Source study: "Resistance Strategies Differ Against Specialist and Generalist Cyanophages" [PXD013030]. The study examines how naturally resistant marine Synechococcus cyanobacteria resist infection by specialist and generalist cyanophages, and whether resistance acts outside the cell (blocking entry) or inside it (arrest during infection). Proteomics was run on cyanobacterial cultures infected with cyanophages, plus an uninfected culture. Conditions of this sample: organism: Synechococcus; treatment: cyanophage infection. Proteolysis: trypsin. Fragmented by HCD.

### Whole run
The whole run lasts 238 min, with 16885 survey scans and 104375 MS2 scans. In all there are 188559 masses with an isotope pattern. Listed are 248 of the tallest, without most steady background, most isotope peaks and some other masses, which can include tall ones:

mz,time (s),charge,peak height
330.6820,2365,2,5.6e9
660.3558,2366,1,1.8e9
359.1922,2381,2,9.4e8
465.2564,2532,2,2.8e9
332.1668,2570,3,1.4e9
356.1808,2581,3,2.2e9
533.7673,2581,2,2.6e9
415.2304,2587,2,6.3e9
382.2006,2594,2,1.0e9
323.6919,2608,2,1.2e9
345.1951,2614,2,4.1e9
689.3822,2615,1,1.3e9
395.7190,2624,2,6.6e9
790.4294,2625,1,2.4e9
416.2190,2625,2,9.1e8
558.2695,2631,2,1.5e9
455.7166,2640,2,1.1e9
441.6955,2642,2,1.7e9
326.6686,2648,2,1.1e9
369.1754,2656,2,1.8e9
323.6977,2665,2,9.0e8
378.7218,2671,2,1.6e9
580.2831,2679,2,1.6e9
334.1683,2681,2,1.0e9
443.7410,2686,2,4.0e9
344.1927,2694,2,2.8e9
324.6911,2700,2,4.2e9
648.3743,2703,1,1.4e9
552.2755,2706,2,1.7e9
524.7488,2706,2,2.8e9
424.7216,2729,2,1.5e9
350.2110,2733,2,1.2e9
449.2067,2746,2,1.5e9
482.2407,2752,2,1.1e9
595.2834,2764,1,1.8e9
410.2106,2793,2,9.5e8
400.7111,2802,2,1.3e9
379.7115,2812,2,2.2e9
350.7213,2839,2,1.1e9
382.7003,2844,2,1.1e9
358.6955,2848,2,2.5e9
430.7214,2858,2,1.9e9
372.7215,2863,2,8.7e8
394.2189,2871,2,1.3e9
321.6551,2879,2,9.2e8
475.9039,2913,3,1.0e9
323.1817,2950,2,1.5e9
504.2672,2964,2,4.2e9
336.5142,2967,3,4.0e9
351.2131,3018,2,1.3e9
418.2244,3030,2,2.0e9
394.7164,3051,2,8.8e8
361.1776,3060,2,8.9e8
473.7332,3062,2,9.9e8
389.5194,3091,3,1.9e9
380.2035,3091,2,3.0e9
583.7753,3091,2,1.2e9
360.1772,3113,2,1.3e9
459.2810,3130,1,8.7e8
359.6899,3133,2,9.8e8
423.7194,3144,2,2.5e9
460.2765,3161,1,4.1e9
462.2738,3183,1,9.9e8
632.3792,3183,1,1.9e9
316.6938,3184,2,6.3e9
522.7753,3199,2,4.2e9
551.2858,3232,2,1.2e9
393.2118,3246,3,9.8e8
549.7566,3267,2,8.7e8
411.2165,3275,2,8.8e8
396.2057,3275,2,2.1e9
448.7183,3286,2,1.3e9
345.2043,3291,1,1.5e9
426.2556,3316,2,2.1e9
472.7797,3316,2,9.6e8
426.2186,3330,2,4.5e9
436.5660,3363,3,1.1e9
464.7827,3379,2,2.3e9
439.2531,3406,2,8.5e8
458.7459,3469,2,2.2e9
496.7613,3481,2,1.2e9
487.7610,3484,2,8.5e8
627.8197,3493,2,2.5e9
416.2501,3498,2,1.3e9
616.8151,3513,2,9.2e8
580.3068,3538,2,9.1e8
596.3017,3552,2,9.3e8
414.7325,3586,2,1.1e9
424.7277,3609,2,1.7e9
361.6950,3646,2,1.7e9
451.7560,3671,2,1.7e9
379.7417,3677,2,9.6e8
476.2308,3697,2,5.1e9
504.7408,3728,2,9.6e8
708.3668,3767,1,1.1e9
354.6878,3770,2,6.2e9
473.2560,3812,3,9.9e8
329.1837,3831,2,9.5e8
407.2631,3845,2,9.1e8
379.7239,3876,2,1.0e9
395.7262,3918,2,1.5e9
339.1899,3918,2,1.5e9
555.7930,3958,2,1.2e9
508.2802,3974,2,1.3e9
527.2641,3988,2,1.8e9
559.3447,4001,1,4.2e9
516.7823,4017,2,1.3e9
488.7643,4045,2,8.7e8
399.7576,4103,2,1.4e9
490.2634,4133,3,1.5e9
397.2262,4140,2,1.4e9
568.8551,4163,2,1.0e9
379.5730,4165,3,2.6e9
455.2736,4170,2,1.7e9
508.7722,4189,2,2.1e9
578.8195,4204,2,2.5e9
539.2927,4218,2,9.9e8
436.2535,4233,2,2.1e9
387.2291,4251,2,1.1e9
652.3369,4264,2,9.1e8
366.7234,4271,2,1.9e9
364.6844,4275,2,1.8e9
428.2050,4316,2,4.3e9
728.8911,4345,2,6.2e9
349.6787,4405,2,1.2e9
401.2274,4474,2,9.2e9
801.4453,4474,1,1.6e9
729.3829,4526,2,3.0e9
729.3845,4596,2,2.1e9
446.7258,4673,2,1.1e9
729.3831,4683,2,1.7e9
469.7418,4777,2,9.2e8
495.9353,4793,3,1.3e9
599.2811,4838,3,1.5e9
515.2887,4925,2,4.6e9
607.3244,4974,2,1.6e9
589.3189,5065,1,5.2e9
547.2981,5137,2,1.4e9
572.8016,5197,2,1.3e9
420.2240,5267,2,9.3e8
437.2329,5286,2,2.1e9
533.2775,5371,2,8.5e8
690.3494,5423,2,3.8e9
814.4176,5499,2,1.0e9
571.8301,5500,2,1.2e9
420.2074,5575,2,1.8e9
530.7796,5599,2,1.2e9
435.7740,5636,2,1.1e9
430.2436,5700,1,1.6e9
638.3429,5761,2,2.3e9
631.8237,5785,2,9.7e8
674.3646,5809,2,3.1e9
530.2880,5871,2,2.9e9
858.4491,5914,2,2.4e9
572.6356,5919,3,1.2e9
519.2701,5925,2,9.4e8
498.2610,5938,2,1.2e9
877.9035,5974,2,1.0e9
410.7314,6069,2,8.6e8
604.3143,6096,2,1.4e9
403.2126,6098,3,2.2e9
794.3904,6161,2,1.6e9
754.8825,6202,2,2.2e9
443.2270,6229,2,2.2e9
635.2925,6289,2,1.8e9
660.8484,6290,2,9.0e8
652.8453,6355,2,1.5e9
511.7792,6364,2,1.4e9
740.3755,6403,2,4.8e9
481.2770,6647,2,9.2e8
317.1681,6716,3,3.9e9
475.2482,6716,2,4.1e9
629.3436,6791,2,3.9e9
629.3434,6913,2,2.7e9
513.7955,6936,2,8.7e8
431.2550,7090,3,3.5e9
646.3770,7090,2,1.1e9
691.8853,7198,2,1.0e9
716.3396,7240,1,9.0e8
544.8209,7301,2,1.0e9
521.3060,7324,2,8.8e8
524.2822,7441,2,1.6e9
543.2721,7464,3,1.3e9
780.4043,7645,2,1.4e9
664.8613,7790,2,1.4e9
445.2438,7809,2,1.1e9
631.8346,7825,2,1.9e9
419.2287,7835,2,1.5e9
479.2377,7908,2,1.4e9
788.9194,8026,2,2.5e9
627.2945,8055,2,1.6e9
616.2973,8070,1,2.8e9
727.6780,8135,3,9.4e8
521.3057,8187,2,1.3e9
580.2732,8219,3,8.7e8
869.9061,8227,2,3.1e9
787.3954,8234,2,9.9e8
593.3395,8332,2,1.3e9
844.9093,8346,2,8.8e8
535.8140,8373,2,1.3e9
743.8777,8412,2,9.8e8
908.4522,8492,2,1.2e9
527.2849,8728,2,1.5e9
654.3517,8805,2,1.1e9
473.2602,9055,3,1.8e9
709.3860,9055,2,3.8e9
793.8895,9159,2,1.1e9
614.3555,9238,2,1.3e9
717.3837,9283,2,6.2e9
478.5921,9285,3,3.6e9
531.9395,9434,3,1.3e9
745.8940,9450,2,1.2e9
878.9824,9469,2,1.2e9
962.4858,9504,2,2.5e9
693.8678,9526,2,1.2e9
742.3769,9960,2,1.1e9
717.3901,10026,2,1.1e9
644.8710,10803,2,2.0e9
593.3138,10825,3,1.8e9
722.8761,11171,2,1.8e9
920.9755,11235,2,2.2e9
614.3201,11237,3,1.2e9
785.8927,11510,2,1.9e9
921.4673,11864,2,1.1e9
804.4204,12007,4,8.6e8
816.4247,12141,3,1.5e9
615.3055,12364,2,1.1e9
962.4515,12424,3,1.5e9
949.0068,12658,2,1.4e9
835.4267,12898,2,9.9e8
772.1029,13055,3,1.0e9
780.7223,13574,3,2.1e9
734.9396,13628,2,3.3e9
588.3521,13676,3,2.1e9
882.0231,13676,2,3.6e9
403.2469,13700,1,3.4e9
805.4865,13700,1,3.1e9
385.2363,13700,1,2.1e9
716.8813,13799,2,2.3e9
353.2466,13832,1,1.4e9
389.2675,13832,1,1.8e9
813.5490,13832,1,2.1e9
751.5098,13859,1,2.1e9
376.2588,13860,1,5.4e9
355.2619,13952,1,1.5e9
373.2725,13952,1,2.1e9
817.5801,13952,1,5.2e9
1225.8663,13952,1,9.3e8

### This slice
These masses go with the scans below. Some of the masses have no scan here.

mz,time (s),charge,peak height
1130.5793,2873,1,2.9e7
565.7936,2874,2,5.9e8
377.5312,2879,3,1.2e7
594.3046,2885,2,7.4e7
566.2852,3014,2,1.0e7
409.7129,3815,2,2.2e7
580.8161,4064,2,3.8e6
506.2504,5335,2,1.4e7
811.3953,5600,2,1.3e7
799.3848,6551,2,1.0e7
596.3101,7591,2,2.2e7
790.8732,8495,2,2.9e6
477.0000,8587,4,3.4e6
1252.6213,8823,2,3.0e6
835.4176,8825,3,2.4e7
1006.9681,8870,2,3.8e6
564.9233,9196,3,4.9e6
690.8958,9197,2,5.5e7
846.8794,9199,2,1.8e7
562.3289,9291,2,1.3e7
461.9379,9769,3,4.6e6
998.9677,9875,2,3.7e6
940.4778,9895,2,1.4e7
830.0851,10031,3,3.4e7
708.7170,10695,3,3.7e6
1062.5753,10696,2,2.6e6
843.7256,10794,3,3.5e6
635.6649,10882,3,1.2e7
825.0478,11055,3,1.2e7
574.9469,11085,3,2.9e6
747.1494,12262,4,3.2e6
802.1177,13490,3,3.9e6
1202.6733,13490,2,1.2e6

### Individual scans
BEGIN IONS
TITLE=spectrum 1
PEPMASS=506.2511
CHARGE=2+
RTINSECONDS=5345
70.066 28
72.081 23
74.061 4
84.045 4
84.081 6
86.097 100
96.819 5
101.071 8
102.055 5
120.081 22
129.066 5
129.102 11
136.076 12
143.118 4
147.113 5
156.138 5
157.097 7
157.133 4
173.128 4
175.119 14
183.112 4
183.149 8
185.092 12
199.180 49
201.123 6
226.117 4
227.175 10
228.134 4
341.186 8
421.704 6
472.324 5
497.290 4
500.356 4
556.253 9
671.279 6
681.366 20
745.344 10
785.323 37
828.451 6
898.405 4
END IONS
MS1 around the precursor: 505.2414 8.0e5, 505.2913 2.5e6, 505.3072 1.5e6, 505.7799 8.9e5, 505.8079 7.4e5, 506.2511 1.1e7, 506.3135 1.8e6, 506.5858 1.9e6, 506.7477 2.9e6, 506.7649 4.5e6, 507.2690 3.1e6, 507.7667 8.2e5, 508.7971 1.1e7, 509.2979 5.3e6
Assignments:
m/z 175.119: y1+
m/z 556.253: y4+
m/z 671.279: y5+
m/z 785.323: y6+
m/z 898.405: y7+
m/z 227.175: b2+
m/z 199.180: a2+
m/z 228.134: int. IN
m/z 86.097: immonium L/I
m/z 136.076: immonium Y
First choice: LINDYMSR
Match confidence: confident
Other contenders: n/a

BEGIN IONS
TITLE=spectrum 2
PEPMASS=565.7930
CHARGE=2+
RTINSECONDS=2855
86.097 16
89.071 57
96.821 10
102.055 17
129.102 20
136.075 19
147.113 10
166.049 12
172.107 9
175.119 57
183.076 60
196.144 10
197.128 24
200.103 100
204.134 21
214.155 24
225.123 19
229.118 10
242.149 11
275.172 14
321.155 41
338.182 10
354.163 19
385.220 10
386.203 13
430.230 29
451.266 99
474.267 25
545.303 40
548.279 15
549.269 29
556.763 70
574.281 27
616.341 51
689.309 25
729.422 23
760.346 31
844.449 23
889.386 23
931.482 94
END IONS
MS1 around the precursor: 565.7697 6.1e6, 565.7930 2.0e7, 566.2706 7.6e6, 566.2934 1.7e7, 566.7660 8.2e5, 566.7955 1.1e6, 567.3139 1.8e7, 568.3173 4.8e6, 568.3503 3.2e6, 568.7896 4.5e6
Assignments:
m/z 147.113: y1+
m/z 275.172: y2+
m/z 474.267: y4+
m/z 545.303: y5+
m/z 616.341: y6+
m/z 729.422: y7+
m/z 844.449: y8+
m/z 931.482: y9+
m/z 200.103: b2+
m/z 129.102: y1-H2O+
m/z 385.220: y3-H2O+
m/z 386.203: y3-NH3+
m/z 183.076: b2-NH3+
m/z 172.107: a2+
m/z 86.097: immonium L/I
First choice: AQSDLAAAQQK
Match confidence: confident
Other contenders: n/a

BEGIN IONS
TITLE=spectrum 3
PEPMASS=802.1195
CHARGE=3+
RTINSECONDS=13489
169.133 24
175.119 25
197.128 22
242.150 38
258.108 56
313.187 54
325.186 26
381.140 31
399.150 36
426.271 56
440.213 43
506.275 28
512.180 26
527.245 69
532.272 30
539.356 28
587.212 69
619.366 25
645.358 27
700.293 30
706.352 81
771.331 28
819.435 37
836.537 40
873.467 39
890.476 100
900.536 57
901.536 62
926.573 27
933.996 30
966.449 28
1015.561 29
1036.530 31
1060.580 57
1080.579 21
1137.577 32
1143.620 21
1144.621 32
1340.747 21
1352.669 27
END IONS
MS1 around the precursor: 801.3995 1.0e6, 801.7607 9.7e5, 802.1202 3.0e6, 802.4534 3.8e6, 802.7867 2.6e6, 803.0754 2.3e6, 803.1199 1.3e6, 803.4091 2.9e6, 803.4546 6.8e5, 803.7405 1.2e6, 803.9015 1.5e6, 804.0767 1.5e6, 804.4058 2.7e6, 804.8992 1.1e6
Assignments:
m/z 175.119: y1+
m/z 506.275: y4+
m/z 619.366: y5+
m/z 900.536: y8+
m/z 1015.561: y9+
m/z 1143.620: y10+
m/z 242.150: b2+
m/z 313.187: b3+
m/z 426.271: b4+
m/z 539.356: b5+
m/z 836.537: y8-CH4SO+
m/z 325.186: int. PVQ
m/z 440.213: int. DPVQ
m/z 527.245: int. PSIGGD
m/z 901.536: y8+ isotope
First choice: LQALLPSIGGDPVQDPALLLAM[Oxidation]R
Match confidence: probable
Other contenders: n/a

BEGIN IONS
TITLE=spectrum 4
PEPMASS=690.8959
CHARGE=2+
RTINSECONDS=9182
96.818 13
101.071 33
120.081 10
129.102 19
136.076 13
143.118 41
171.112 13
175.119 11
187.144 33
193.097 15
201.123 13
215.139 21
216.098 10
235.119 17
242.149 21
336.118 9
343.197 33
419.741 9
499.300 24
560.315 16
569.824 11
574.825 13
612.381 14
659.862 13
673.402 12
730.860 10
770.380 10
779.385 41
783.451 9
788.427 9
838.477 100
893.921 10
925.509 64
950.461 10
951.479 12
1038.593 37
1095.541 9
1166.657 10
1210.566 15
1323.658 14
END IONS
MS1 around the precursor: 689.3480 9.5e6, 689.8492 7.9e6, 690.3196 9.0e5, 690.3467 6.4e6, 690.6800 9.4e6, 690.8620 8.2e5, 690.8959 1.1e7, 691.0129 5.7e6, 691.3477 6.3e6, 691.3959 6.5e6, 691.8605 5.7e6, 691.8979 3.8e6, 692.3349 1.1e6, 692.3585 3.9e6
Assignments:
m/z 175.119: y1+
m/z 499.300: y4+
m/z 612.381: y5+
m/z 838.477: y7+
m/z 419.741: y7++
m/z 925.509: y8+
m/z 1038.593: y9+
m/z 1166.657: y10+
m/z 215.139: b2+
m/z 343.197: b3+
m/z 574.825: y10-H2O++
m/z 187.144: a2+
m/z 201.123: int. LS
m/z 242.149: int. LQ
m/z 101.071: immonium Q
First choice: TLQLSPELPLNR
Match confidence: confident
Other contenders: n/a
Likely also present: GLINDPHLDGSYDINTGLR, charge 3, m/z 690.68; its peaks: b2+ 171.112, y5+ 560.315, y6+ 673.402, y7+ 788.427, y10+ 1095.541, y11+ 1210.566, y12+ 1323.658

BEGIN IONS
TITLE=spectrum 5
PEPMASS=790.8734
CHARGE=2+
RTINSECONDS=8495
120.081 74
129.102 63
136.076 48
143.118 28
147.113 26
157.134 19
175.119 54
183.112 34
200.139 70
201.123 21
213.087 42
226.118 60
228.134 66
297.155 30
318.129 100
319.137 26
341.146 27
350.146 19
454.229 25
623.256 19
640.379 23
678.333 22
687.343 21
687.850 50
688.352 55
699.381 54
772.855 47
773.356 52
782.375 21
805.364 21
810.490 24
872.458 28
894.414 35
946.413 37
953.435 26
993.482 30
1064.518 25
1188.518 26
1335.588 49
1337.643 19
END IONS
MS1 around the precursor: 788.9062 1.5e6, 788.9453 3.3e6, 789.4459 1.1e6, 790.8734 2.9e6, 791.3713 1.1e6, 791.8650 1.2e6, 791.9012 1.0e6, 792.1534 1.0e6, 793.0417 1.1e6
Assignments:
m/z 318.129: y3+
m/z 213.087: b2+
m/z 623.256: b5+
m/z 894.414: b8+
m/z 993.482: b9+
m/z 1064.518: b10+
m/z 805.364: b7-H2O+
First choice: [Gln->pyro-Glu]-QTC[Carbamidomethyl]HISIAVAAQPDS
Match confidence: probable
Other contenders: n/a

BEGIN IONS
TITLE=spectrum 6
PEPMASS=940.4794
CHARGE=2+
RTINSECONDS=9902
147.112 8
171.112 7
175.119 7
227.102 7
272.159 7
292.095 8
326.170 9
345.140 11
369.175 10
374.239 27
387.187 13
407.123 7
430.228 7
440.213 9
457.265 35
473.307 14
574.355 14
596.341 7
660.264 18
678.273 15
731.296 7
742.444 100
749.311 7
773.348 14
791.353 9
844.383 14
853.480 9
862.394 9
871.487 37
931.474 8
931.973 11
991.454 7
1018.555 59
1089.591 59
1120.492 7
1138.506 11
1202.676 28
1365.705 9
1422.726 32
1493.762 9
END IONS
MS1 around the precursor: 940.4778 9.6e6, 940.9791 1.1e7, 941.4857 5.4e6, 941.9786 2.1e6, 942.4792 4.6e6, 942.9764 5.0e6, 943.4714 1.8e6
Assignments:
m/z 147.112: y1+
m/z 374.239: y3+
m/z 473.307: y4+
m/z 574.355: y5+
m/z 742.444: y7+
m/z 871.487: y8+
m/z 1018.555: y9+
m/z 1089.591: y10+
m/z 1202.676: y11+
m/z 1365.705: y12+
m/z 1422.726: y13+
m/z 1493.762: y14+
m/z 171.112: b2+
m/z 272.159: b3+
m/z 387.187: b4+
m/z 678.273: b7+
m/z 791.353: b8+
m/z 862.394: b9+
m/z 1138.506: b11+
m/z 853.480: y8-H2O+
m/z 369.175: b4-H2O+
m/z 440.213: b5-H2O+
m/z 660.264: b7-H2O+
m/z 773.348: b8-H2O+
m/z 844.383: b9-H2O+
m/z 991.454: b10-H2O+
m/z 1120.492: b11-H2O+
m/z 931.474: prec-H2O++
m/z 227.102: int. EP
m/z 292.095: int. AGM[Dioxidation]
m/z 345.140: int. GTDA
m/z 407.123: int. DAGM[Dioxidation]
m/z 596.341: int. PATVNI
m/z 931.973: prec-H2O++ isotope
First choice: LGTDAGM[Dioxidation]LAFEPATVNIK
Match confidence: probable
Other contenders: n/a

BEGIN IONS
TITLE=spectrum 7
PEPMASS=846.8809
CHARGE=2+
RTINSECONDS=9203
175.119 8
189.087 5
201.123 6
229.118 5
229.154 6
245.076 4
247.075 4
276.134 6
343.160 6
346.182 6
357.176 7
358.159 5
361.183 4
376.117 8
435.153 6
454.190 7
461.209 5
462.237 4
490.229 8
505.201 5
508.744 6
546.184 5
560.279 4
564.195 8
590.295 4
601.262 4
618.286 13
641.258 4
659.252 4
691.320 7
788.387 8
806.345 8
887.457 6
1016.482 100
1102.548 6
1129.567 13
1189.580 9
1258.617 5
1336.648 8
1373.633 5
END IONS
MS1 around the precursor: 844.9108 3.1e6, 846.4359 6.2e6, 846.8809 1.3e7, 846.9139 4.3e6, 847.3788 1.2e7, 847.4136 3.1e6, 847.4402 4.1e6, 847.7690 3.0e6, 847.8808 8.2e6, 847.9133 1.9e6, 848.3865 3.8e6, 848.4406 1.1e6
Assignments:
m/z 175.119: y1+
m/z 361.183: y3+
m/z 691.320: y6+
m/z 806.345: y7+
m/z 1016.482: y9+
m/z 508.744: y9++
m/z 1129.567: y10+
m/z 1258.617: y11+
m/z 1373.633: y12+
m/z 189.087: b2+
m/z 435.153: b4+
m/z 564.195: b5+
m/z 546.184: b5-H2O+
m/z 245.076: int. DE
m/z 247.075: int. MD
m/z 358.159: int. DEL
m/z 376.117: int. MDE
First choice: STMDELPIDQAMADR
Match confidence: confident
Other contenders: n/a
Likely also present: DLQFSSQVEVVDGNR, charge 2, m/z 846.92; its peaks: b2+ 229.118, y3+ 346.182, b3+ 357.176, y4+ 461.209, y5+ 560.279, y7+ 788.387, y8+ 887.457, y10+ 1102.548, y11+ 1189.580, y12+ 1336.648

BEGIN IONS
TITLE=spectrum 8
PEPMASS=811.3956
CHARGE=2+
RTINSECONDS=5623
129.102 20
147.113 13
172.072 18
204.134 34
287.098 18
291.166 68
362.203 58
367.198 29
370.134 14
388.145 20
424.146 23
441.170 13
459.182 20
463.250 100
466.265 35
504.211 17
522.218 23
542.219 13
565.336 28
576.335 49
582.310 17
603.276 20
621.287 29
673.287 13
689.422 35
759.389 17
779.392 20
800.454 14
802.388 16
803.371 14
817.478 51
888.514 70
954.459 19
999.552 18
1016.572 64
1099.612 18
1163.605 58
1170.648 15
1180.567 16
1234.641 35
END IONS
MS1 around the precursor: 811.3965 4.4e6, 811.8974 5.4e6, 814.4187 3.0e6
Assignments:
m/z 147.113: y1+
m/z 204.134: y2+
m/z 291.166: y3+
m/z 362.203: y4+
m/z 463.250: y5+
m/z 576.335: y6+
m/z 689.422: y7+
m/z 817.478: y8+
m/z 888.514: y9+
m/z 1016.572: y10+
m/z 1163.605: y11+
m/z 582.310: y11++
m/z 1234.641: y12+
m/z 172.072: b2+
m/z 287.098: b3+
m/z 388.145: b4+
m/z 459.182: b5+
m/z 129.102: y1-H2O+
m/z 800.454: y8-NH3+
m/z 999.552: y10-NH3+
m/z 1099.612: y11-CH4SO+
m/z 1170.648: y12-CH4SO+
m/z 370.134: b4-H2O+
m/z 441.170: b5-H2O+
m/z 542.219: b6-CH4SO+
m/z 779.392: prec-CH4SO++
m/z 802.388: prec-H2O++
First choice: GNDTAM[Oxidation]QAQLLTASGK
Match confidence: confident
Other contenders: n/a

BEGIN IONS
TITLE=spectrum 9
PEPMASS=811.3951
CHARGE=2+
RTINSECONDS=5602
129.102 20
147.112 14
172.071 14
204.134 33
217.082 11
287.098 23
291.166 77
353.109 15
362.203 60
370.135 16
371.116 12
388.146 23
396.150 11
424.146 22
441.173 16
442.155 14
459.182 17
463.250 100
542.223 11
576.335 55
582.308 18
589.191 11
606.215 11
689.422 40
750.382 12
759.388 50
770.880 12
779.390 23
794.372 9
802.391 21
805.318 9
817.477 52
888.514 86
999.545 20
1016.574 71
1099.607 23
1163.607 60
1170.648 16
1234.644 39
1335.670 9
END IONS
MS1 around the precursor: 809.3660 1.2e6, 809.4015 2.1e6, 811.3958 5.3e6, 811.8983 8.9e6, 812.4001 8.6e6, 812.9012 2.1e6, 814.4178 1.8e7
Same precursor as scan 8 and at about the same time. Shared peaks include scan 8's y6+, y7+, y8+, y9+, y10+, y11+, y11++ and y12+.
Assignments:
m/z 147.112: y1+
m/z 204.134: y2+
m/z 291.166: y3+
m/z 362.203: y4+
m/z 463.250: y5+
m/z 576.335: y6+
m/z 689.422: y7+
m/z 817.477: y8+
m/z 888.514: y9+
m/z 1016.574: y10+
m/z 1163.607: y11+
m/z 582.308: y11++
m/z 1234.644: y12+
m/z 172.071: b2+
m/z 287.098: b3+
m/z 388.146: b4+
m/z 459.182: b5+
m/z 606.215: b6+
m/z 805.318: b8+
m/z 129.102: y1-H2O+
m/z 999.545: y10-NH3+
m/z 1099.607: y11-CH4SO+
m/z 1170.648: y12-CH4SO+
m/z 370.135: b4-H2O+
m/z 371.116: b4-NH3+
m/z 441.173: b5-H2O+
m/z 442.155: b5-NH3+
m/z 542.223: b6-CH4SO+
m/z 589.191: b6-NH3+
m/z 802.391: prec-H2O++
m/z 217.082: int. DT
First choice: GNDTAM[Oxidation]QAQLLTASGK
Match confidence: confident
Other contenders: n/a

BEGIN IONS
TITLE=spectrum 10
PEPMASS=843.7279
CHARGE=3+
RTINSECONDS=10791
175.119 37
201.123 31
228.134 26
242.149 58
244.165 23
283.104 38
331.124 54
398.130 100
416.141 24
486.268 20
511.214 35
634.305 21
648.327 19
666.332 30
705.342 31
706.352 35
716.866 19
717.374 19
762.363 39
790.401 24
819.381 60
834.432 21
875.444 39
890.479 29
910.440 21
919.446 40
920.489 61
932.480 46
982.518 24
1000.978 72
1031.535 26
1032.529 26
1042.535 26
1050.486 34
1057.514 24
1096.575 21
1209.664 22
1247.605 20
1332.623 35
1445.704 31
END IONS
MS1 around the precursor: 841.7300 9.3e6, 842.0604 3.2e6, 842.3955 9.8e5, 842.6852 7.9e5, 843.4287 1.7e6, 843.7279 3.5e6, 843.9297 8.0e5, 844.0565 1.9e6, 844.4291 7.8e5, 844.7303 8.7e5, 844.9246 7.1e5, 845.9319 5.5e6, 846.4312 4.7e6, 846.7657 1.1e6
Assignments:
m/z 648.327: y6+
m/z 762.363: y7+
m/z 875.444: y8+
m/z 1031.535: y10+
m/z 1247.605: y12+
m/z 716.866: y13++
m/z 790.401: y14++
m/z 919.446: y16++
m/z 1000.978: y17++
m/z 1057.514: y18++
m/z 416.141: b4+
m/z 910.440: y16-H2O++
m/z 283.104: b3-H2O+
m/z 398.130: b4-H2O+
m/z 511.214: b5-H2O+
m/z 717.374: y13++ isotope
First choice: EGNDLYEEFK[Carbamidomethyl]ESGVINADDLSK
Match confidence: unlikely
Other contenders: n/a

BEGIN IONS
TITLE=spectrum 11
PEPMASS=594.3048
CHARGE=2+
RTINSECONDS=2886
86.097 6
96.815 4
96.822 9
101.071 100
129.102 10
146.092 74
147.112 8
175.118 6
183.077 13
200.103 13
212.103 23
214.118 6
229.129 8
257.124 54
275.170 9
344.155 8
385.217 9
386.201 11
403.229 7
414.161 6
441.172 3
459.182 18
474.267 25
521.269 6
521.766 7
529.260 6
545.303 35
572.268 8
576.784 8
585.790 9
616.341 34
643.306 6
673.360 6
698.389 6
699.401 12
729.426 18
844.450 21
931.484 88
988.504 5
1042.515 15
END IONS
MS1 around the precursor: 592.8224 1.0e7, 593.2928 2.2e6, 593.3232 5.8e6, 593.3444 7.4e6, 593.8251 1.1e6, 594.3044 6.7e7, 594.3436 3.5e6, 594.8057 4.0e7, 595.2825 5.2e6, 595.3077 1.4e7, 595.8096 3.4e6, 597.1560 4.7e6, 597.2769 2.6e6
Compared with scan 2, the neutral mass is about 57.02 Da heavier. Recurring here: that scan's y1+, y2+, y4+, y5+, y6+, y7+, y8+ and y9+. Shifted by that mass: scan 2's b2+ to 257.124.
Assignments:
m/z 147.112: y1+
m/z 275.170: y2+
m/z 403.229: y3+
m/z 474.267: y4+
m/z 545.303: y5+
m/z 616.341: y6+
m/z 729.426: y7+
m/z 844.450: y8+
m/z 931.484: y9+
m/z 257.124: b2+
m/z 344.155: b3+
m/z 459.182: b4+
m/z 572.268: b5+
m/z 643.306: b6+
m/z 129.102: y1-H2O+
m/z 385.217: y3-H2O+
m/z 386.201: y3-NH3+
m/z 1042.515: y10-NH3+
m/z 521.269: y10-H2O++
m/z 521.766: y10-NH3++
m/z 441.172: b4-H2O+
m/z 101.071: a1+
m/z 229.129: a2+
m/z 585.790: prec-NH3++
m/z 200.103: int. AQ
m/z 214.118: int. AAA
m/z 86.097: immonium L/I
First choice: [Carbamidomethyl]-AQSDLAAAQQK
Match confidence: likely
Other contenders: n/a

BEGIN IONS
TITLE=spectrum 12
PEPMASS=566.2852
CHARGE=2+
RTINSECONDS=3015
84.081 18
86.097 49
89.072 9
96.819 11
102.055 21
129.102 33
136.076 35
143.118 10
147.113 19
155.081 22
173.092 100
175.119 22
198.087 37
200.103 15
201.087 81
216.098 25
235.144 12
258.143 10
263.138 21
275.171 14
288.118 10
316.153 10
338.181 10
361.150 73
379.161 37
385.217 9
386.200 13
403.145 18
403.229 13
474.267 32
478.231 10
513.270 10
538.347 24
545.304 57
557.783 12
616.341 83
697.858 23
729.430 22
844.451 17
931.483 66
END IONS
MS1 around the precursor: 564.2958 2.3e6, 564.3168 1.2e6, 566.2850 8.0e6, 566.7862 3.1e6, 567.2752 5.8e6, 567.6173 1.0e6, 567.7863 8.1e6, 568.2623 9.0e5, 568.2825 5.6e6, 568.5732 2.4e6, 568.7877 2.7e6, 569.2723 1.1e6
Relative to scan 2, this peptide measures about 0.98 Da heavier. Recurring here: that scan's y1+, y2+, y4+, y5+, y6+, y7+, y8+ and y9+. Moved by the same mass: scan 2's b2+ to 201.087.
Assignments:
m/z 147.113: y1+
m/z 275.171: y2+
m/z 403.229: y3+
m/z 474.267: y4+
m/z 545.304: y5+
m/z 616.341: y6+
m/z 729.430: y7+
m/z 844.451: y8+
m/z 931.483: y9+
m/z 201.087: b2+
m/z 288.118: b3+
m/z 403.145: b4+
m/z 129.102: y1-H2O+
m/z 258.143: y2-NH3+
m/z 385.217: y3-H2O+
m/z 386.200: y3-NH3+
m/z 173.092: a2+
m/z 200.103: int. AQ
m/z 84.081: immonium K-NH3
m/z 86.097: immonium L/I
First choice: AQ[Deamidated]SDLAAAQQK
Match confidence: confident
Other contenders: n/a

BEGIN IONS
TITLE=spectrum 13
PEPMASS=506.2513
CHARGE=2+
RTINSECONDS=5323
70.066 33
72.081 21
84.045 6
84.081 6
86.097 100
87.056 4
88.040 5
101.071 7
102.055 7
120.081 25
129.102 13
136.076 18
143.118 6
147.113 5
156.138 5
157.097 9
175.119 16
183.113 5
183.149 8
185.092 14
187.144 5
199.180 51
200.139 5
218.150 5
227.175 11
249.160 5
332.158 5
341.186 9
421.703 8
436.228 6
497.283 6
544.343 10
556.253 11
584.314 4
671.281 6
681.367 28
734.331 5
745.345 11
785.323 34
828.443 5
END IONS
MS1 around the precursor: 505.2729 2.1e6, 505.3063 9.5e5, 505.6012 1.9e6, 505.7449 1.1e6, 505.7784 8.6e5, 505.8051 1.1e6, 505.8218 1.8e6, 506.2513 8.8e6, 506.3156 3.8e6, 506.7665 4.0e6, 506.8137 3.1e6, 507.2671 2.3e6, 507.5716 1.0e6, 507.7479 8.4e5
The same precursor as scan 1 and at about the same time. Recurring here: scan 1's b2+, y1+, y4+, y5+ and y6+.
Assignments:
m/z 175.119: y1+
m/z 556.253: y4+
m/z 671.281: y5+
m/z 785.323: y6+
m/z 227.175: b2+
m/z 199.180: a2+
m/z 86.097: immonium L/I
m/z 87.056: immonium N
m/z 88.040: immonium D
m/z 136.076: immonium Y
First choice: LINDYMSR
Match confidence: confident
Other contenders: n/a

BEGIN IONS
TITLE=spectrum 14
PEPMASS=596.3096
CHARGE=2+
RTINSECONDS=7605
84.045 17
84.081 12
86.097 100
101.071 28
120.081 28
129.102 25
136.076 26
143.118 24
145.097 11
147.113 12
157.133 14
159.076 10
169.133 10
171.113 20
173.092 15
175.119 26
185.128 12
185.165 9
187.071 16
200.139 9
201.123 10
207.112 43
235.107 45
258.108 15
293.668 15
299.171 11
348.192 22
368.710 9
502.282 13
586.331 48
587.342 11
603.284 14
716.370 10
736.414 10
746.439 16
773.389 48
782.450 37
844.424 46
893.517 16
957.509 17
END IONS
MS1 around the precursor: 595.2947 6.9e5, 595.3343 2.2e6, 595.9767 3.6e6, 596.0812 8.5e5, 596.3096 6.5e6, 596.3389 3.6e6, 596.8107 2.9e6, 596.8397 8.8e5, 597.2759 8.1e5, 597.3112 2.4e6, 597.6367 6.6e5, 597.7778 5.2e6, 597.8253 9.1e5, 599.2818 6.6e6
Assignments:
m/z 175.119: y1+
m/z 603.284: y5+
m/z 716.370: y6+
m/z 773.389: y7+
m/z 844.424: y8+
m/z 957.509: y9+
m/z 235.107: b2+
m/z 348.192: b3+
m/z 207.112: a2+
m/z 143.118: int. GL-CO
m/z 157.133: int. LA-CO
m/z 159.076: int. DA-CO
m/z 171.113: int. GL
m/z 185.128: int. LA
m/z 187.071: int. DA
m/z 84.045: immonium Q-NH3
m/z 86.097: immonium L/I
m/z 101.071: immonium Q
m/z 120.081: immonium F
First choice: SFLAGLNDAQR
Match confidence: confident
Other contenders: n/a

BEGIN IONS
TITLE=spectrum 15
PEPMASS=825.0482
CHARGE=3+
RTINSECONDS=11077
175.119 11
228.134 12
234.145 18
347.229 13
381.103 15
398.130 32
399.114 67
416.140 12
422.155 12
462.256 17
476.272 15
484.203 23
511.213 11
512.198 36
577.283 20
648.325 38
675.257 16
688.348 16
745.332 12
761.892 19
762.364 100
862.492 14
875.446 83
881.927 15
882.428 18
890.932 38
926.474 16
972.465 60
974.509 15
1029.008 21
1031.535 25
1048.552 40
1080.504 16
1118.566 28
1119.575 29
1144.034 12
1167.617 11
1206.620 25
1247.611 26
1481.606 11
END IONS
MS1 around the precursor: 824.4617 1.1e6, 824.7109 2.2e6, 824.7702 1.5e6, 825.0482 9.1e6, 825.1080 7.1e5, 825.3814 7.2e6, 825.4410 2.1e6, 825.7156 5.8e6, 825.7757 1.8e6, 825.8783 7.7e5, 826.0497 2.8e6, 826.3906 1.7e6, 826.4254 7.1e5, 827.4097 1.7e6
Assignments:
m/z 234.145: y2+
m/z 347.229: y3+
m/z 462.256: y4+
m/z 577.283: y5+
m/z 648.325: y6+
m/z 762.364: y7+
m/z 875.446: y8+
m/z 974.509: y9+
m/z 1031.535: y10+
m/z 1118.566: y11+
m/z 1247.611: y12+
m/z 761.892: y14++
m/z 890.932: y16++
m/z 972.465: y17++
m/z 1029.008: y18++
m/z 1144.034: y20++
m/z 745.332: y7-NH3+
m/z 881.927: y16-H2O++
m/z 882.428: y16-NH3++
m/z 399.114: b4-H2O+
m/z 512.198: b5-H2O+
m/z 675.257: b6-H2O+
m/z 1481.606: b13-H2O+
m/z 228.134: int. IN
m/z 416.140: int. NADD
m/z 422.155: int. YEE
m/z 1119.575: y11+ isotope
First choice: EGN[Deamidated]DLYEEFKESGVINADDLSK
Match confidence: possible
Other contenders: EGNDLYEEFKESGVINADDLSK as its M+1 isotope (unlikely)

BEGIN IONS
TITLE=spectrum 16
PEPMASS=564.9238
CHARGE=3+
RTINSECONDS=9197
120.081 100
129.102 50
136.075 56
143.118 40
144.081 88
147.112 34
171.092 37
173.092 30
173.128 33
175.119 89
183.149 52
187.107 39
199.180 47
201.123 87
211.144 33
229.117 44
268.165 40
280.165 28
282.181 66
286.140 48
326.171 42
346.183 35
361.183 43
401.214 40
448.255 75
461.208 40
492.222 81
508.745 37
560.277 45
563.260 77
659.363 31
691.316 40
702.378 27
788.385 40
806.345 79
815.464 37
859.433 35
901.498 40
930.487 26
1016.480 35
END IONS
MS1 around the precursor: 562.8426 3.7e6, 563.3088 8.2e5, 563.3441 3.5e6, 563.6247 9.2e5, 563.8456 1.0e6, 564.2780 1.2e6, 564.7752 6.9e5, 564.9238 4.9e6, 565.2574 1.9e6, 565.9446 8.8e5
Same neutral mass as scan 7, in a different charge state and at about the same time. The peaks in common include scan 7's y1+, y3+, y6+, y7+, y9+ and y9++.
Assignments:
m/z 175.119: y1+
m/z 361.183: y3+
m/z 492.222: y4+
m/z 563.260: y5+
m/z 691.316: y6+
m/z 806.345: y7+
m/z 1016.480: y9+
m/z 508.745: y9++
m/z 326.171: int. PID
First choice: STMDELPIDQAMADR
Match confidence: confident
Other contenders: n/a

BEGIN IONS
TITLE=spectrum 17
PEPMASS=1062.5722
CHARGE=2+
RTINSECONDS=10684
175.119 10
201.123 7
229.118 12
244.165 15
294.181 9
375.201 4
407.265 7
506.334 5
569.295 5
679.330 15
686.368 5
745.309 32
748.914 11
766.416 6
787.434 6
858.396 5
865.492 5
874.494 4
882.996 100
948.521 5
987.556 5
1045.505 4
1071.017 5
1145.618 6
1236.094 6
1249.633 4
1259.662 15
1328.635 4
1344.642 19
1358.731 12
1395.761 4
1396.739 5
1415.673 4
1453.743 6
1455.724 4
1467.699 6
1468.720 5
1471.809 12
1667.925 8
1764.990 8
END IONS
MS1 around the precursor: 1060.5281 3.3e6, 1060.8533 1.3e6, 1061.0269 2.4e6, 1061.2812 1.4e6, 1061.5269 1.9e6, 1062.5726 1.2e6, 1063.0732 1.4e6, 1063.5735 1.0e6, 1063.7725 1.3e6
Assignments:
m/z 244.165: y2+
m/z 787.434: y8+
m/z 987.556: y10+
m/z 1145.618: y12+
m/z 1259.662: y13+
m/z 1358.731: y14+
m/z 1471.809: y15+
m/z 1667.925: y17+
m/z 1764.990: y18+
m/z 882.996: y18++
m/z 948.521: y19++
m/z 229.118: b2+
m/z 766.416: b7+
m/z 865.492: b8+
m/z 874.494: y18-NH3++
m/z 201.123: a2+
m/z 294.181: int. PPV
m/z 407.265: int. PPVL
m/z 506.334: int. PPVLV
First choice: EVMPPVLVNSASLTGSGQLPK
Match confidence: confident
Other contenders: n/a

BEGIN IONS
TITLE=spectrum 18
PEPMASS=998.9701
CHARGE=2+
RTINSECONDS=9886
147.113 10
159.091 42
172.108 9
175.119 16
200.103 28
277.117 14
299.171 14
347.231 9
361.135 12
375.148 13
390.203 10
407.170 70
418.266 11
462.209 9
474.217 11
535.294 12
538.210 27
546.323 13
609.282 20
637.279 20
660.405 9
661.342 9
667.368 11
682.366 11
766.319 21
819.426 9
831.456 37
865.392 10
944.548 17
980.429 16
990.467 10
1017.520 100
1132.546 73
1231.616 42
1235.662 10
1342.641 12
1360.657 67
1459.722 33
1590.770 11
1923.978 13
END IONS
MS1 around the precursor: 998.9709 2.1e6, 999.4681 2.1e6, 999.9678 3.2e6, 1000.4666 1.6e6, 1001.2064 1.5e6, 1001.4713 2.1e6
Assignments:
m/z 147.113: y1+
m/z 418.266: y4+
m/z 546.323: y5+
m/z 819.426: y8+
m/z 1017.520: y10+
m/z 1132.546: y11+
m/z 1231.616: y12+
m/z 1360.657: y13+
m/z 1459.722: y14+
m/z 1590.770: y15+
m/z 407.170: b3+
m/z 538.210: b4+
m/z 637.279: b5+
m/z 766.319: b6+
m/z 865.392: b7+
m/z 1342.641: y13-H2O+
m/z 609.282: a5+
m/z 375.148: int. GWM
m/z 474.217: int. GWMV
m/z 159.091: immonium W
First choice: YGWMVEVDPTSADQTAVK
Match confidence: confident
Other contenders: n/a

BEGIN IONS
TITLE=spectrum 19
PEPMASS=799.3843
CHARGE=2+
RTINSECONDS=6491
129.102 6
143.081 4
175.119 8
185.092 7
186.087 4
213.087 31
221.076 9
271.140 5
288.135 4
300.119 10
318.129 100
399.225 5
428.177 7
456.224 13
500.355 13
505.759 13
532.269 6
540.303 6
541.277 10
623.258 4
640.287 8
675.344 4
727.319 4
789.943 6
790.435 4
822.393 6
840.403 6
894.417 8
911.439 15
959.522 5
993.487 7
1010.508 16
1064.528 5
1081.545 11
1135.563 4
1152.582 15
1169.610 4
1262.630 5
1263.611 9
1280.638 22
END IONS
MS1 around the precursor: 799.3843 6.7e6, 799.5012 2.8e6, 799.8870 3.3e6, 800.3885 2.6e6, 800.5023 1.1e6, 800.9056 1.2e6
Compared with scan 5, this peptide measures about 17.02 Da heavier. The peaks in common include scan 5's y3+. Shifted by that mass: scan 5's b5+ to 640.287, b8+ to 911.439, b9+ to 1010.508, b10+ to 1081.545.
Assignments:
m/z 221.076: y2+
m/z 318.129: y3+
m/z 640.287: b5+
m/z 727.319: b6+
m/z 840.403: b7+
m/z 911.439: b8+
m/z 456.224: b8++
m/z 1010.508: b9+
m/z 505.759: b9++
m/z 1081.545: b10+
m/z 541.277: b10++
m/z 1152.582: b11+
m/z 1280.638: b12+
m/z 300.119: y3-H2O+
m/z 428.177: y4-H2O+
m/z 213.087: b2-NH3+
m/z 623.258: b5-NH3+
m/z 822.393: b7-H2O+
m/z 894.417: b8-NH3+
m/z 993.487: b9-NH3+
m/z 1064.528: b10-NH3+
m/z 532.269: b10-H2O++
m/z 1135.563: b11-NH3+
m/z 1262.630: b12-H2O+
m/z 1263.611: b12-NH3+
m/z 143.081: int. AA
m/z 271.140: int. AAQ
First choice: QTC[Carbamidomethyl]HISIAVAAQPDS
Match confidence: confident
Other contenders: n/a

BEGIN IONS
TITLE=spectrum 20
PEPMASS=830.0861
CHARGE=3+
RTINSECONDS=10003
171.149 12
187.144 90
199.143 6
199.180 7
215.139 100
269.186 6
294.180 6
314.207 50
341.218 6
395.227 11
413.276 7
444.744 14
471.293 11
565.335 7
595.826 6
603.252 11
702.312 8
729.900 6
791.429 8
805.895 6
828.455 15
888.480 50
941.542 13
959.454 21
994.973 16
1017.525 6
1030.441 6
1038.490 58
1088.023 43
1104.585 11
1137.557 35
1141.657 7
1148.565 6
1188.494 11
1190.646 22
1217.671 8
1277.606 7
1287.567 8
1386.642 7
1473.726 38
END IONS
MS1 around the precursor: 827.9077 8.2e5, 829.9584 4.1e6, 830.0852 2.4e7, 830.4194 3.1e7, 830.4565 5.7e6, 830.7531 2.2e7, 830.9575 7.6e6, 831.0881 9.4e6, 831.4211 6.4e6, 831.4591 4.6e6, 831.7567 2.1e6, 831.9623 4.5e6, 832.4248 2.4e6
Assignments:
m/z 294.180: y2+
m/z 395.227: y3+
m/z 565.335: y5+
m/z 888.480: y8+
m/z 444.744: y8++
m/z 1017.525: y9+
m/z 1148.565: y10+
m/z 1277.606: y11+
m/z 1473.726: y13+
m/z 805.895: y14++
m/z 959.454: y17++
m/z 994.973: y18++
m/z 1038.490: y19++
m/z 1088.023: y20++
m/z 1137.557: y21++
m/z 215.139: b2+
m/z 314.207: b3+
m/z 413.276: b4+
m/z 791.429: b8+
m/z 187.144: a2+
m/z 171.149: int. VV-CO
m/z 199.143: int. VV
First choice: TLVVSAGYSHPVEMEPPEGITFK
Match confidence: confident
Other contenders: n/a

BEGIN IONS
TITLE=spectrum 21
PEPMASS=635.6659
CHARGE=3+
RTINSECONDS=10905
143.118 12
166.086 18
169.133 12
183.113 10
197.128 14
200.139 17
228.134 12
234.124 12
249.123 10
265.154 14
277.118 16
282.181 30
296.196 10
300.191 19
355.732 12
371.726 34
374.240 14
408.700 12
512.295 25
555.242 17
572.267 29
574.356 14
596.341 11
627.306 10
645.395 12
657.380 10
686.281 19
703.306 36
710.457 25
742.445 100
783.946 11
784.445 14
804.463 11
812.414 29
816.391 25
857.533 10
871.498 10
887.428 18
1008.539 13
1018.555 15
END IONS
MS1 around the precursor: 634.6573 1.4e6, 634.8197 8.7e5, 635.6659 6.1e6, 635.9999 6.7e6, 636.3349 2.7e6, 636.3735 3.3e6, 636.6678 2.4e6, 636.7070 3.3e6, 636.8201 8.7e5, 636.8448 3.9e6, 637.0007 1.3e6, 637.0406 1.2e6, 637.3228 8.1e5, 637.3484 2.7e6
Compared with scan 6, this peptide measures about 25.03 Da heavier. The peaks in common include scan 6's y3+, y5+, y7+ and y9+. Shifted by that mass: scan 6's b7+ to 703.306, b8+ to 816.391, b9+ to 887.428.
Assignments:
m/z 374.240: y3+
m/z 574.356: y5+
m/z 645.395: y6+
m/z 742.445: y7+
m/z 371.726: y7++
m/z 1018.555: y9+
m/z 228.134: b2+
m/z 572.267: b6+
m/z 703.306: b7+
m/z 816.391: b8+
m/z 887.428: b9+
m/z 143.118: a1+
m/z 200.139: a2+
m/z 249.123: int. FE-CO
m/z 277.118: int. FE
m/z 596.341: int. PATVNI
First choice: [Carbamidomethyl]-LGTDAGMLAFEPATVNIK
Match confidence: likely
Other contenders: n/a

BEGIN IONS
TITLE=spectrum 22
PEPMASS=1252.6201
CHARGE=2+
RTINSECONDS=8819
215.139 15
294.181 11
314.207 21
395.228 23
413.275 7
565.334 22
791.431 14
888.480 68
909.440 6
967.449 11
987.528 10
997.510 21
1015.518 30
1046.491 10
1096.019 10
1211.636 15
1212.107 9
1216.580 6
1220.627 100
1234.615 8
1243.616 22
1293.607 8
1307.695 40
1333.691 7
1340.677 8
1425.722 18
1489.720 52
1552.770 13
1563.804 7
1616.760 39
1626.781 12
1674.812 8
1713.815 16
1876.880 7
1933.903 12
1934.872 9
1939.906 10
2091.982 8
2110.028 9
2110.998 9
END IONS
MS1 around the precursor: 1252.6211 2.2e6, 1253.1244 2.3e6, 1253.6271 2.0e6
Compared with scan 20, this peptide measures about 15.99 Da heavier. Recurring here: that scan's b2+, b3+, b4+, b8+, y2+, y3+, y5+ and y8+. Shifted by that mass, divided by the ion's charge: that scan's y11+ to 1293.607, y13+ to 1489.720, y17++ to 967.449, y19++ to 1046.491, y20++ to 1096.019.
Assignments:
m/z 294.181: y2+
m/z 395.228: y3+
m/z 565.334: y5+
m/z 888.480: y8+
m/z 1293.607: y11+
m/z 1489.720: y13+
m/z 1626.781: y14+
m/z 1876.880: y16+
m/z 1933.903: y17+
m/z 967.449: y17++
m/z 2091.982: y19+
m/z 1046.491: y19++
m/z 1096.019: y20++
m/z 215.139: b2+
m/z 314.207: b3+
m/z 413.275: b4+
m/z 791.431: b8+
m/z 1015.518: b10+
m/z 1211.636: b12+
m/z 1340.677: b13+
m/z 1616.760: b15+
m/z 1713.815: b16+
m/z 1939.906: b18+
m/z 2110.028: b20+
m/z 1425.722: y13-CH4SO+
m/z 997.510: b10-H2O+
m/z 1552.770: b15-CH4SO+
m/z 987.528: a10+
m/z 1220.627: prec-CH4SO++
m/z 1243.616: prec-H2O++
First choice: TLVVSAGYSHPVEM[Oxidation]EPPEGITFK
Match confidence: confident
Other contenders: n/a

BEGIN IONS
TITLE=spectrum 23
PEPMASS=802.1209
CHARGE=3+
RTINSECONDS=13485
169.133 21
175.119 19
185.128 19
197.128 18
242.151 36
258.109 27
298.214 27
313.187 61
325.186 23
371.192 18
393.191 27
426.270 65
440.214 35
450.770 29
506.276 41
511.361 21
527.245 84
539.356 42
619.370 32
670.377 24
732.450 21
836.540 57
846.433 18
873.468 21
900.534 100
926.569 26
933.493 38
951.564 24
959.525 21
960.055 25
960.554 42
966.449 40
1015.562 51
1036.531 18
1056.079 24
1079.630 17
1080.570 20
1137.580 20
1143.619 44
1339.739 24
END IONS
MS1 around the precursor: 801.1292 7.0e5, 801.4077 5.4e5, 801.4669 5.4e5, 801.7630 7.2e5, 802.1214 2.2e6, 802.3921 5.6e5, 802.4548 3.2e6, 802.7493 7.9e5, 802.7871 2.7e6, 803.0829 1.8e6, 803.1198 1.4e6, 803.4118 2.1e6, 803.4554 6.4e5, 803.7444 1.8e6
Same precursor as scan 3 and at about the same time. Shared peaks include that scan's b3+, b4+, b5+, y1+, y4+, y8+, y9+ and y10+.
Assignments:
m/z 175.119: y1+
m/z 393.191: y3+
m/z 506.276: y4+
m/z 732.450: y6+
m/z 900.534: y8+
m/z 450.770: y8++
m/z 1015.562: y9+
m/z 1143.619: y10+
m/z 1339.739: y12+
m/z 670.377: y12++
m/z 933.493: y18++
m/z 242.151: b2+
m/z 313.187: b3+
m/z 426.270: b4+
m/z 539.356: b5+
m/z 836.540: y8-CH4SO+
m/z 951.564: y9-CH4SO+
m/z 511.361: a5+
m/z 169.133: int. PV-CO
m/z 185.128: int. AL
m/z 197.128: int. PV
m/z 298.214: int. ALL
m/z 325.186: int. PVQ
m/z 440.214: int. DPVQ
m/z 527.245: int. PSIGGD
First choice: LQALLPSIGGDPVQDPALLLAM[Oxidation]R
Match confidence: probable
Other contenders: n/a

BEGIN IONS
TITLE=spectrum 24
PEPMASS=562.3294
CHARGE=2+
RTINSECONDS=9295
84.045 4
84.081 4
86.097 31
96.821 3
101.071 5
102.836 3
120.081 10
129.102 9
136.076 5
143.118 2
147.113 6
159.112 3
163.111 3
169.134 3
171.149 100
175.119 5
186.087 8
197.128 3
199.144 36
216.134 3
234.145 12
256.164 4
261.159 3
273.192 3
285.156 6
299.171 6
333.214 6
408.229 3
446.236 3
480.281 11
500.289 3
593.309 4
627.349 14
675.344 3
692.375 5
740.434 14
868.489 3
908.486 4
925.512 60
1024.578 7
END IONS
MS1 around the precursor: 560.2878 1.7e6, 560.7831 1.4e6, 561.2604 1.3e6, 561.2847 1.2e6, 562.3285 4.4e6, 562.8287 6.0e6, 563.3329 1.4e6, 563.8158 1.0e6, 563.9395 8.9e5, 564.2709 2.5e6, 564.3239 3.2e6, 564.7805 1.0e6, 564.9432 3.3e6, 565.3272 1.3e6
Assignments:
m/z 147.113: y1+
m/z 234.145: y2+
m/z 333.214: y3+
m/z 480.281: y4+
m/z 627.349: y5+
m/z 740.434: y6+
m/z 868.489: y7+
m/z 925.512: y8+
m/z 1024.578: y9+
m/z 199.144: b2+
m/z 256.164: b3+
m/z 129.102: y1-H2O+
m/z 216.134: y2-H2O+
m/z 908.486: y8-NH3+
m/z 171.149: a2+
m/z 186.087: int. GQ
m/z 261.159: int. LF
m/z 285.156: int. VGQ
m/z 299.171: int. GQL
m/z 408.229: int. LFF
m/z 446.236: int. GQLF
m/z 84.045: immonium Q-NH3
m/z 84.081: immonium K-NH3
m/z 86.097: immonium L/I
m/z 101.071: immonium Q
m/z 120.081: immonium F
First choice: VVGQLFFVSK
Match confidence: confident
Other contenders: n/a

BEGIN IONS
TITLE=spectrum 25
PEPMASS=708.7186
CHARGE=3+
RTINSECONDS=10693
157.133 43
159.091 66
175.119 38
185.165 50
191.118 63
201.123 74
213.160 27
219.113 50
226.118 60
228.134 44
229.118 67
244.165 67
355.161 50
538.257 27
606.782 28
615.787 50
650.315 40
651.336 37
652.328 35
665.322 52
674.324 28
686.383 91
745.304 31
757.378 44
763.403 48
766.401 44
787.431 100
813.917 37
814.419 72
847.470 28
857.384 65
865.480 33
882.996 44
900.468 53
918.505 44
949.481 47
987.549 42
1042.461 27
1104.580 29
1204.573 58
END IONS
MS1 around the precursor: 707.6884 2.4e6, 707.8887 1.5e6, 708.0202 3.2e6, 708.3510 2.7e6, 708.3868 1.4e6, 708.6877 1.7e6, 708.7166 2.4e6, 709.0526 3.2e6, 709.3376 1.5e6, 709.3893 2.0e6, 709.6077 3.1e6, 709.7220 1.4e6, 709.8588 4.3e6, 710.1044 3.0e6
Same neutral mass as scan 17, at another charge and at about the same time. Recurring here: scan 17's b2+, b8+, y2+, y8+, y10+ and y18++.
Assignments:
m/z 244.165: y2+
m/z 686.383: y7+
m/z 787.431: y8+
m/z 987.549: y10+
m/z 882.996: y18++
m/z 229.118: b2+
m/z 865.480: b8+
m/z 847.470: b8-H2O+
m/z 201.123: a2+
First choice: EVMPPVLVNSASLTGSGQLPK
Match confidence: probable
Other contenders: n/a

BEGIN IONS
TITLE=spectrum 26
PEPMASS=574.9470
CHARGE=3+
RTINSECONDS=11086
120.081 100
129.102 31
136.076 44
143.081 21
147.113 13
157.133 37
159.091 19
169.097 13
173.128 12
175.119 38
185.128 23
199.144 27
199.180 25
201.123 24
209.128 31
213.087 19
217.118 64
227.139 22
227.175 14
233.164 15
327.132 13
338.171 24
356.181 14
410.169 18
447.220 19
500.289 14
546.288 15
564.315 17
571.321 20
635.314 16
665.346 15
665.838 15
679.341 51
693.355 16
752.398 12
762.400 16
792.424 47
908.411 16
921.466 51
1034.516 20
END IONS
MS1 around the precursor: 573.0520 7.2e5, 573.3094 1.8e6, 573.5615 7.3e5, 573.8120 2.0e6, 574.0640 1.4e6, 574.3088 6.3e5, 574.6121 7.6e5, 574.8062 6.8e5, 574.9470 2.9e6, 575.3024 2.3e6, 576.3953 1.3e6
Assignments:
m/z 147.113: y1+
m/z 447.220: y5+
m/z 546.288: y6+
m/z 693.355: y7+
m/z 213.087: b2+
m/z 129.102: y1-H2O+
m/z 120.081: immonium F
m/z 159.091: immonium W
First choice: N[Deamidated]PAALM[Oxidation]AASWFVAGDGK
Match confidence: possible
Other contenders: NPAALM[Oxidation]AASWFVAGDGK as its M+1 isotope (unlikely); NPAALMAASW[Oxidation]FVAGDGK as its M+1 isotope (unlikely)

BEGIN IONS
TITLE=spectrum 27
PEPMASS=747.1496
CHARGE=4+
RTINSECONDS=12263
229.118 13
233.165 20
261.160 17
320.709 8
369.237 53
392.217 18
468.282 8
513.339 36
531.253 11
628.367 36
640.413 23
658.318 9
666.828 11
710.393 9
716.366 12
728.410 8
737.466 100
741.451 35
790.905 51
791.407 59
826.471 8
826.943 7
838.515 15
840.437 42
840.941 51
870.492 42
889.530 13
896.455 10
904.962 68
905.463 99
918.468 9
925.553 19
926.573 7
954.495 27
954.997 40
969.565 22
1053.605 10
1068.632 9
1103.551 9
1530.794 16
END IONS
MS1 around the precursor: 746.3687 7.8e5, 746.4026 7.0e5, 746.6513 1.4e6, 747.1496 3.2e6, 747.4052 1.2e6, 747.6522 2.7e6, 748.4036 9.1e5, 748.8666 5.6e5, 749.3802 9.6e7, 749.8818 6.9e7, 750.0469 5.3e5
Assignments:
m/z 640.413: y6+
m/z 320.709: y6++
m/z 737.466: y7+
m/z 369.237: y7++
m/z 838.515: y8+
m/z 925.553: y9+
m/z 1053.605: y11+
m/z 261.160: b2+
m/z 918.468: b7+
m/z 1103.551: b9+
m/z 666.828: b11++
m/z 716.366: b12++
m/z 1530.794: b13+
m/z 658.318: b11-NH3++
m/z 233.165: a2+
m/z 531.253: int. PSFAGA
First choice: LFLDKWDGQTQVVPSFAGASTPPVIVGR
Match confidence: probable
Other contenders: n/a

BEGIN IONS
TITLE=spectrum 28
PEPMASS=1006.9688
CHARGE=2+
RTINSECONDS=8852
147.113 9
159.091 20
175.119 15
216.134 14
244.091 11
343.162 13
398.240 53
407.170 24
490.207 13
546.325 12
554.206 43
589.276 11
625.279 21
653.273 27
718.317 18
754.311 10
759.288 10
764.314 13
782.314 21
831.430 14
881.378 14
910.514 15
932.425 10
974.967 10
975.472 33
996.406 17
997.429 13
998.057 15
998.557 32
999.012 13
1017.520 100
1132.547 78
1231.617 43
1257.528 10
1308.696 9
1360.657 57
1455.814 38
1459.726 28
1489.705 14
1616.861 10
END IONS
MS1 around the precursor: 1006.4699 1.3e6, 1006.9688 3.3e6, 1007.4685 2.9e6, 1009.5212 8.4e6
Against scan 18, this peptide measures about 16.00 Da heavier. The peaks in common include scan 18's b3+, y1+, y5+, y10+, y11+, y12+, y13+ and y14+. Moved by the same mass: scan 18's b4+ to 554.206, b5+ to 653.273, b6+ to 782.314, b7+ to 881.378.
Assignments:
m/z 147.113: y1+
m/z 546.325: y5+
m/z 1017.520: y10+
m/z 1132.547: y11+
m/z 1231.617: y12+
m/z 1360.657: y13+
m/z 1459.726: y14+
m/z 407.170: b3+
m/z 554.206: b4+
m/z 653.273: b5+
m/z 782.314: b6+
m/z 881.378: b7+
m/z 996.406: b8+
m/z 490.207: b4-CH4SO+
m/z 589.276: b5-CH4SO+
m/z 718.317: b6-CH4SO+
m/z 625.279: a5+
m/z 974.967: prec-CH4SO++
m/z 244.091: int. DQ
m/z 159.091: immonium W
First choice: YGWM[Oxidation]VEVDPTSADQTAVK
Match confidence: probable
Other contenders: n/a

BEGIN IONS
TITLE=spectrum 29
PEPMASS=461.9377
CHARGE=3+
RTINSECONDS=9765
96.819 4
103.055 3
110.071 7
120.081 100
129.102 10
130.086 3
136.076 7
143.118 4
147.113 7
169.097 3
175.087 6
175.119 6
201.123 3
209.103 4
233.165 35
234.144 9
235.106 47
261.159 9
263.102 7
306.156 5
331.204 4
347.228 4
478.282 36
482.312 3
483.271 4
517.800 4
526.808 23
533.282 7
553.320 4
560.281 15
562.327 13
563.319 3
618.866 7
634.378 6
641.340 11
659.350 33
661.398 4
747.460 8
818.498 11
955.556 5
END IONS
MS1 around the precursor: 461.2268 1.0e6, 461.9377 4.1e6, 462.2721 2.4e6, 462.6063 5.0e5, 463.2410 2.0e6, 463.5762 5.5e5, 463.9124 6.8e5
Assignments:
m/z 147.113: y1+
m/z 234.144: y2+
m/z 347.228: y3+
m/z 634.378: y6+
m/z 747.460: y7+
m/z 818.498: y8+
m/z 955.556: y9+
m/z 478.282: y9++
m/z 526.808: y10++
m/z 562.327: y11++
m/z 618.866: y12++
m/z 261.159: b2+
m/z 129.102: y1-H2O+
m/z 130.086: y1-NH3+
m/z 517.800: y10-H2O++
m/z 553.320: y11-H2O++
m/z 233.165: a2+
m/z 169.097: int. AP
m/z 201.123: int. LS
m/z 209.103: int. HA
m/z 306.156: int. APH
m/z 110.071: immonium H
m/z 120.081: immonium F
First choice: FLAPHALSSILSK
Match confidence: confident
Other contenders: n/a

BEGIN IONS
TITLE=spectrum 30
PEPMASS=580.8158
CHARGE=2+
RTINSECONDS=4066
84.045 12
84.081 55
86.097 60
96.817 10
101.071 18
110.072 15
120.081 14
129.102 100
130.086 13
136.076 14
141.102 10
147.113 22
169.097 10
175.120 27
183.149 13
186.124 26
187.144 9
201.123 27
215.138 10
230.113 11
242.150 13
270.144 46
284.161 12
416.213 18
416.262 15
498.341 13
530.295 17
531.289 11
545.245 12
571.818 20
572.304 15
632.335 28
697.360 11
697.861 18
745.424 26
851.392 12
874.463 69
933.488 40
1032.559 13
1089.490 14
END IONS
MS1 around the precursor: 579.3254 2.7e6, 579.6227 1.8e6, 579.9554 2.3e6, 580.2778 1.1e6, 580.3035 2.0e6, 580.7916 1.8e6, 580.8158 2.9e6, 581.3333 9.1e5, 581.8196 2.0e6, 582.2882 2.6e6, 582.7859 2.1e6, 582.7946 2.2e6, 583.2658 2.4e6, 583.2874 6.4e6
Assignments:
m/z 175.120: y1+
m/z 416.262: y4+
m/z 531.289: y5+
m/z 632.335: y6+
m/z 745.424: y7+
m/z 874.463: y8+
m/z 530.295: y9++
m/z 416.213: b3+
m/z 270.144: b2-NH3+
m/z 571.818: prec-H2O++
m/z 572.304: prec-NH3++
m/z 242.150: int. ALG
m/z 84.045: immonium E-H2O
m/z 86.097: immonium L/I
First choice: TK[Carbamidomethyl]EITDALGR
Match confidence: likely
Other contenders: [Carbamidomethyl]-TKEITDALGR (unlikely)

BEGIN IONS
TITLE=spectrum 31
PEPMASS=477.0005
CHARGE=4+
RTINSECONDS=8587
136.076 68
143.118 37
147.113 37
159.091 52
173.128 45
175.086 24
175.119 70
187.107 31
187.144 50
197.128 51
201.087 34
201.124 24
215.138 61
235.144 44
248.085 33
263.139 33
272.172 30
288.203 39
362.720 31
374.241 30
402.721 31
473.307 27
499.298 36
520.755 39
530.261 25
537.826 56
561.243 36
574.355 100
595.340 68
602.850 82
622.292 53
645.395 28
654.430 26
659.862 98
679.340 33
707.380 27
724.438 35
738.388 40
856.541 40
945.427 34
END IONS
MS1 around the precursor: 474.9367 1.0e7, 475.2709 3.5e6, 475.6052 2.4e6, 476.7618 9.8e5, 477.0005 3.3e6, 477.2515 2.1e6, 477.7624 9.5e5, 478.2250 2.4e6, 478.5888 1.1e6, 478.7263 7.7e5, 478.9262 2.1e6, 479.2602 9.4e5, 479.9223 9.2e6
Assignments:
m/z 147.113: y1+
m/z 374.241: y3+
m/z 473.307: y4+
m/z 574.355: y5+
m/z 645.395: y6+
m/z 724.438: y7-H2O+
m/z 362.720: y7-H2O++
m/z 143.118: a1+
First choice: [Carbamidomethyl]-LGTDAGMLAFEPATVNIK
Match confidence: unlikely
Other contenders: n/a

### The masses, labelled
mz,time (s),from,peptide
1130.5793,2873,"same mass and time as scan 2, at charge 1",AQSDLAAAQQK
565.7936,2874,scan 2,AQSDLAAAQQK
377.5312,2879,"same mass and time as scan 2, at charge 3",AQSDLAAAQQK
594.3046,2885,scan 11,[Carbamidomethyl]-AQSDLAAAQQK (uncertain)
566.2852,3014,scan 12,AQ[Deamidated]SDLAAAQQK
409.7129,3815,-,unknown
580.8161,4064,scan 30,TK[Carbamidomethyl]EITDALGR (uncertain)
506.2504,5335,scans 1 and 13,LINDYMSR
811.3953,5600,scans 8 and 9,GNDTAM[Oxidation]QAQLLTASGK
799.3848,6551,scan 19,QTC[Carbamidomethyl]HISIAVAAQPDS
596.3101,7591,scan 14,SFLAGLNDAQR
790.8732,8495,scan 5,[Gln->pyro-Glu]-QTC[Carbamidomethyl]HISIAVAAQPDS
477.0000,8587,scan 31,[Carbamidomethyl]-LGTDAGMLAFEPATVNIK (only a guess)
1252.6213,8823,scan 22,TLVVSAGYSHPVEM[Oxidation]EPPEGITFK
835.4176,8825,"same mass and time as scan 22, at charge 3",TLVVSAGYSHPVEM[Oxidation]EPPEGITFK
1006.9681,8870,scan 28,YGWM[Oxidation]VEVDPTSADQTAVK
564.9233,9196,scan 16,STMDELPIDQAMADR
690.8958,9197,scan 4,TLQLSPELPLNR
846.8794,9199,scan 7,STMDELPIDQAMADR
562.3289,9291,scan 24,VVGQLFFVSK
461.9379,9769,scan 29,FLAPHALSSILSK
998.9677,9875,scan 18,YGWMVEVDPTSADQTAVK
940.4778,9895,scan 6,LGTDAGM[Dioxidation]LAFEPATVNIK
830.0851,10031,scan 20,TLVVSAGYSHPVEMEPPEGITFK
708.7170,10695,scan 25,EVMPPVLVNSASLTGSGQLPK
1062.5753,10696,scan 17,EVMPPVLVNSASLTGSGQLPK
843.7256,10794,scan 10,EGNDLYEEFK[Carbamidomethyl]ESGVINADDLSK (only a guess)
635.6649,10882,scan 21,[Carbamidomethyl]-LGTDAGMLAFEPATVNIK (uncertain)
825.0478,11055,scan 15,EGN[Deamidated]DLYEEFKESGVINADDLSK (uncertain)
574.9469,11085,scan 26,N[Deamidated]PAALM[Oxidation]AASWFVAGDGK (only a guess)
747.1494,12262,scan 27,LFLDKWDGQTQVVPSFAGASTPPVIVGR
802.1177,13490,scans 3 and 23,LQALLPSIGGDPVQDPALLLAM[Oxidation]R
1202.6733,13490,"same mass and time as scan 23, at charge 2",LQALLPSIGGDPVQDPALLLAM[Oxidation]R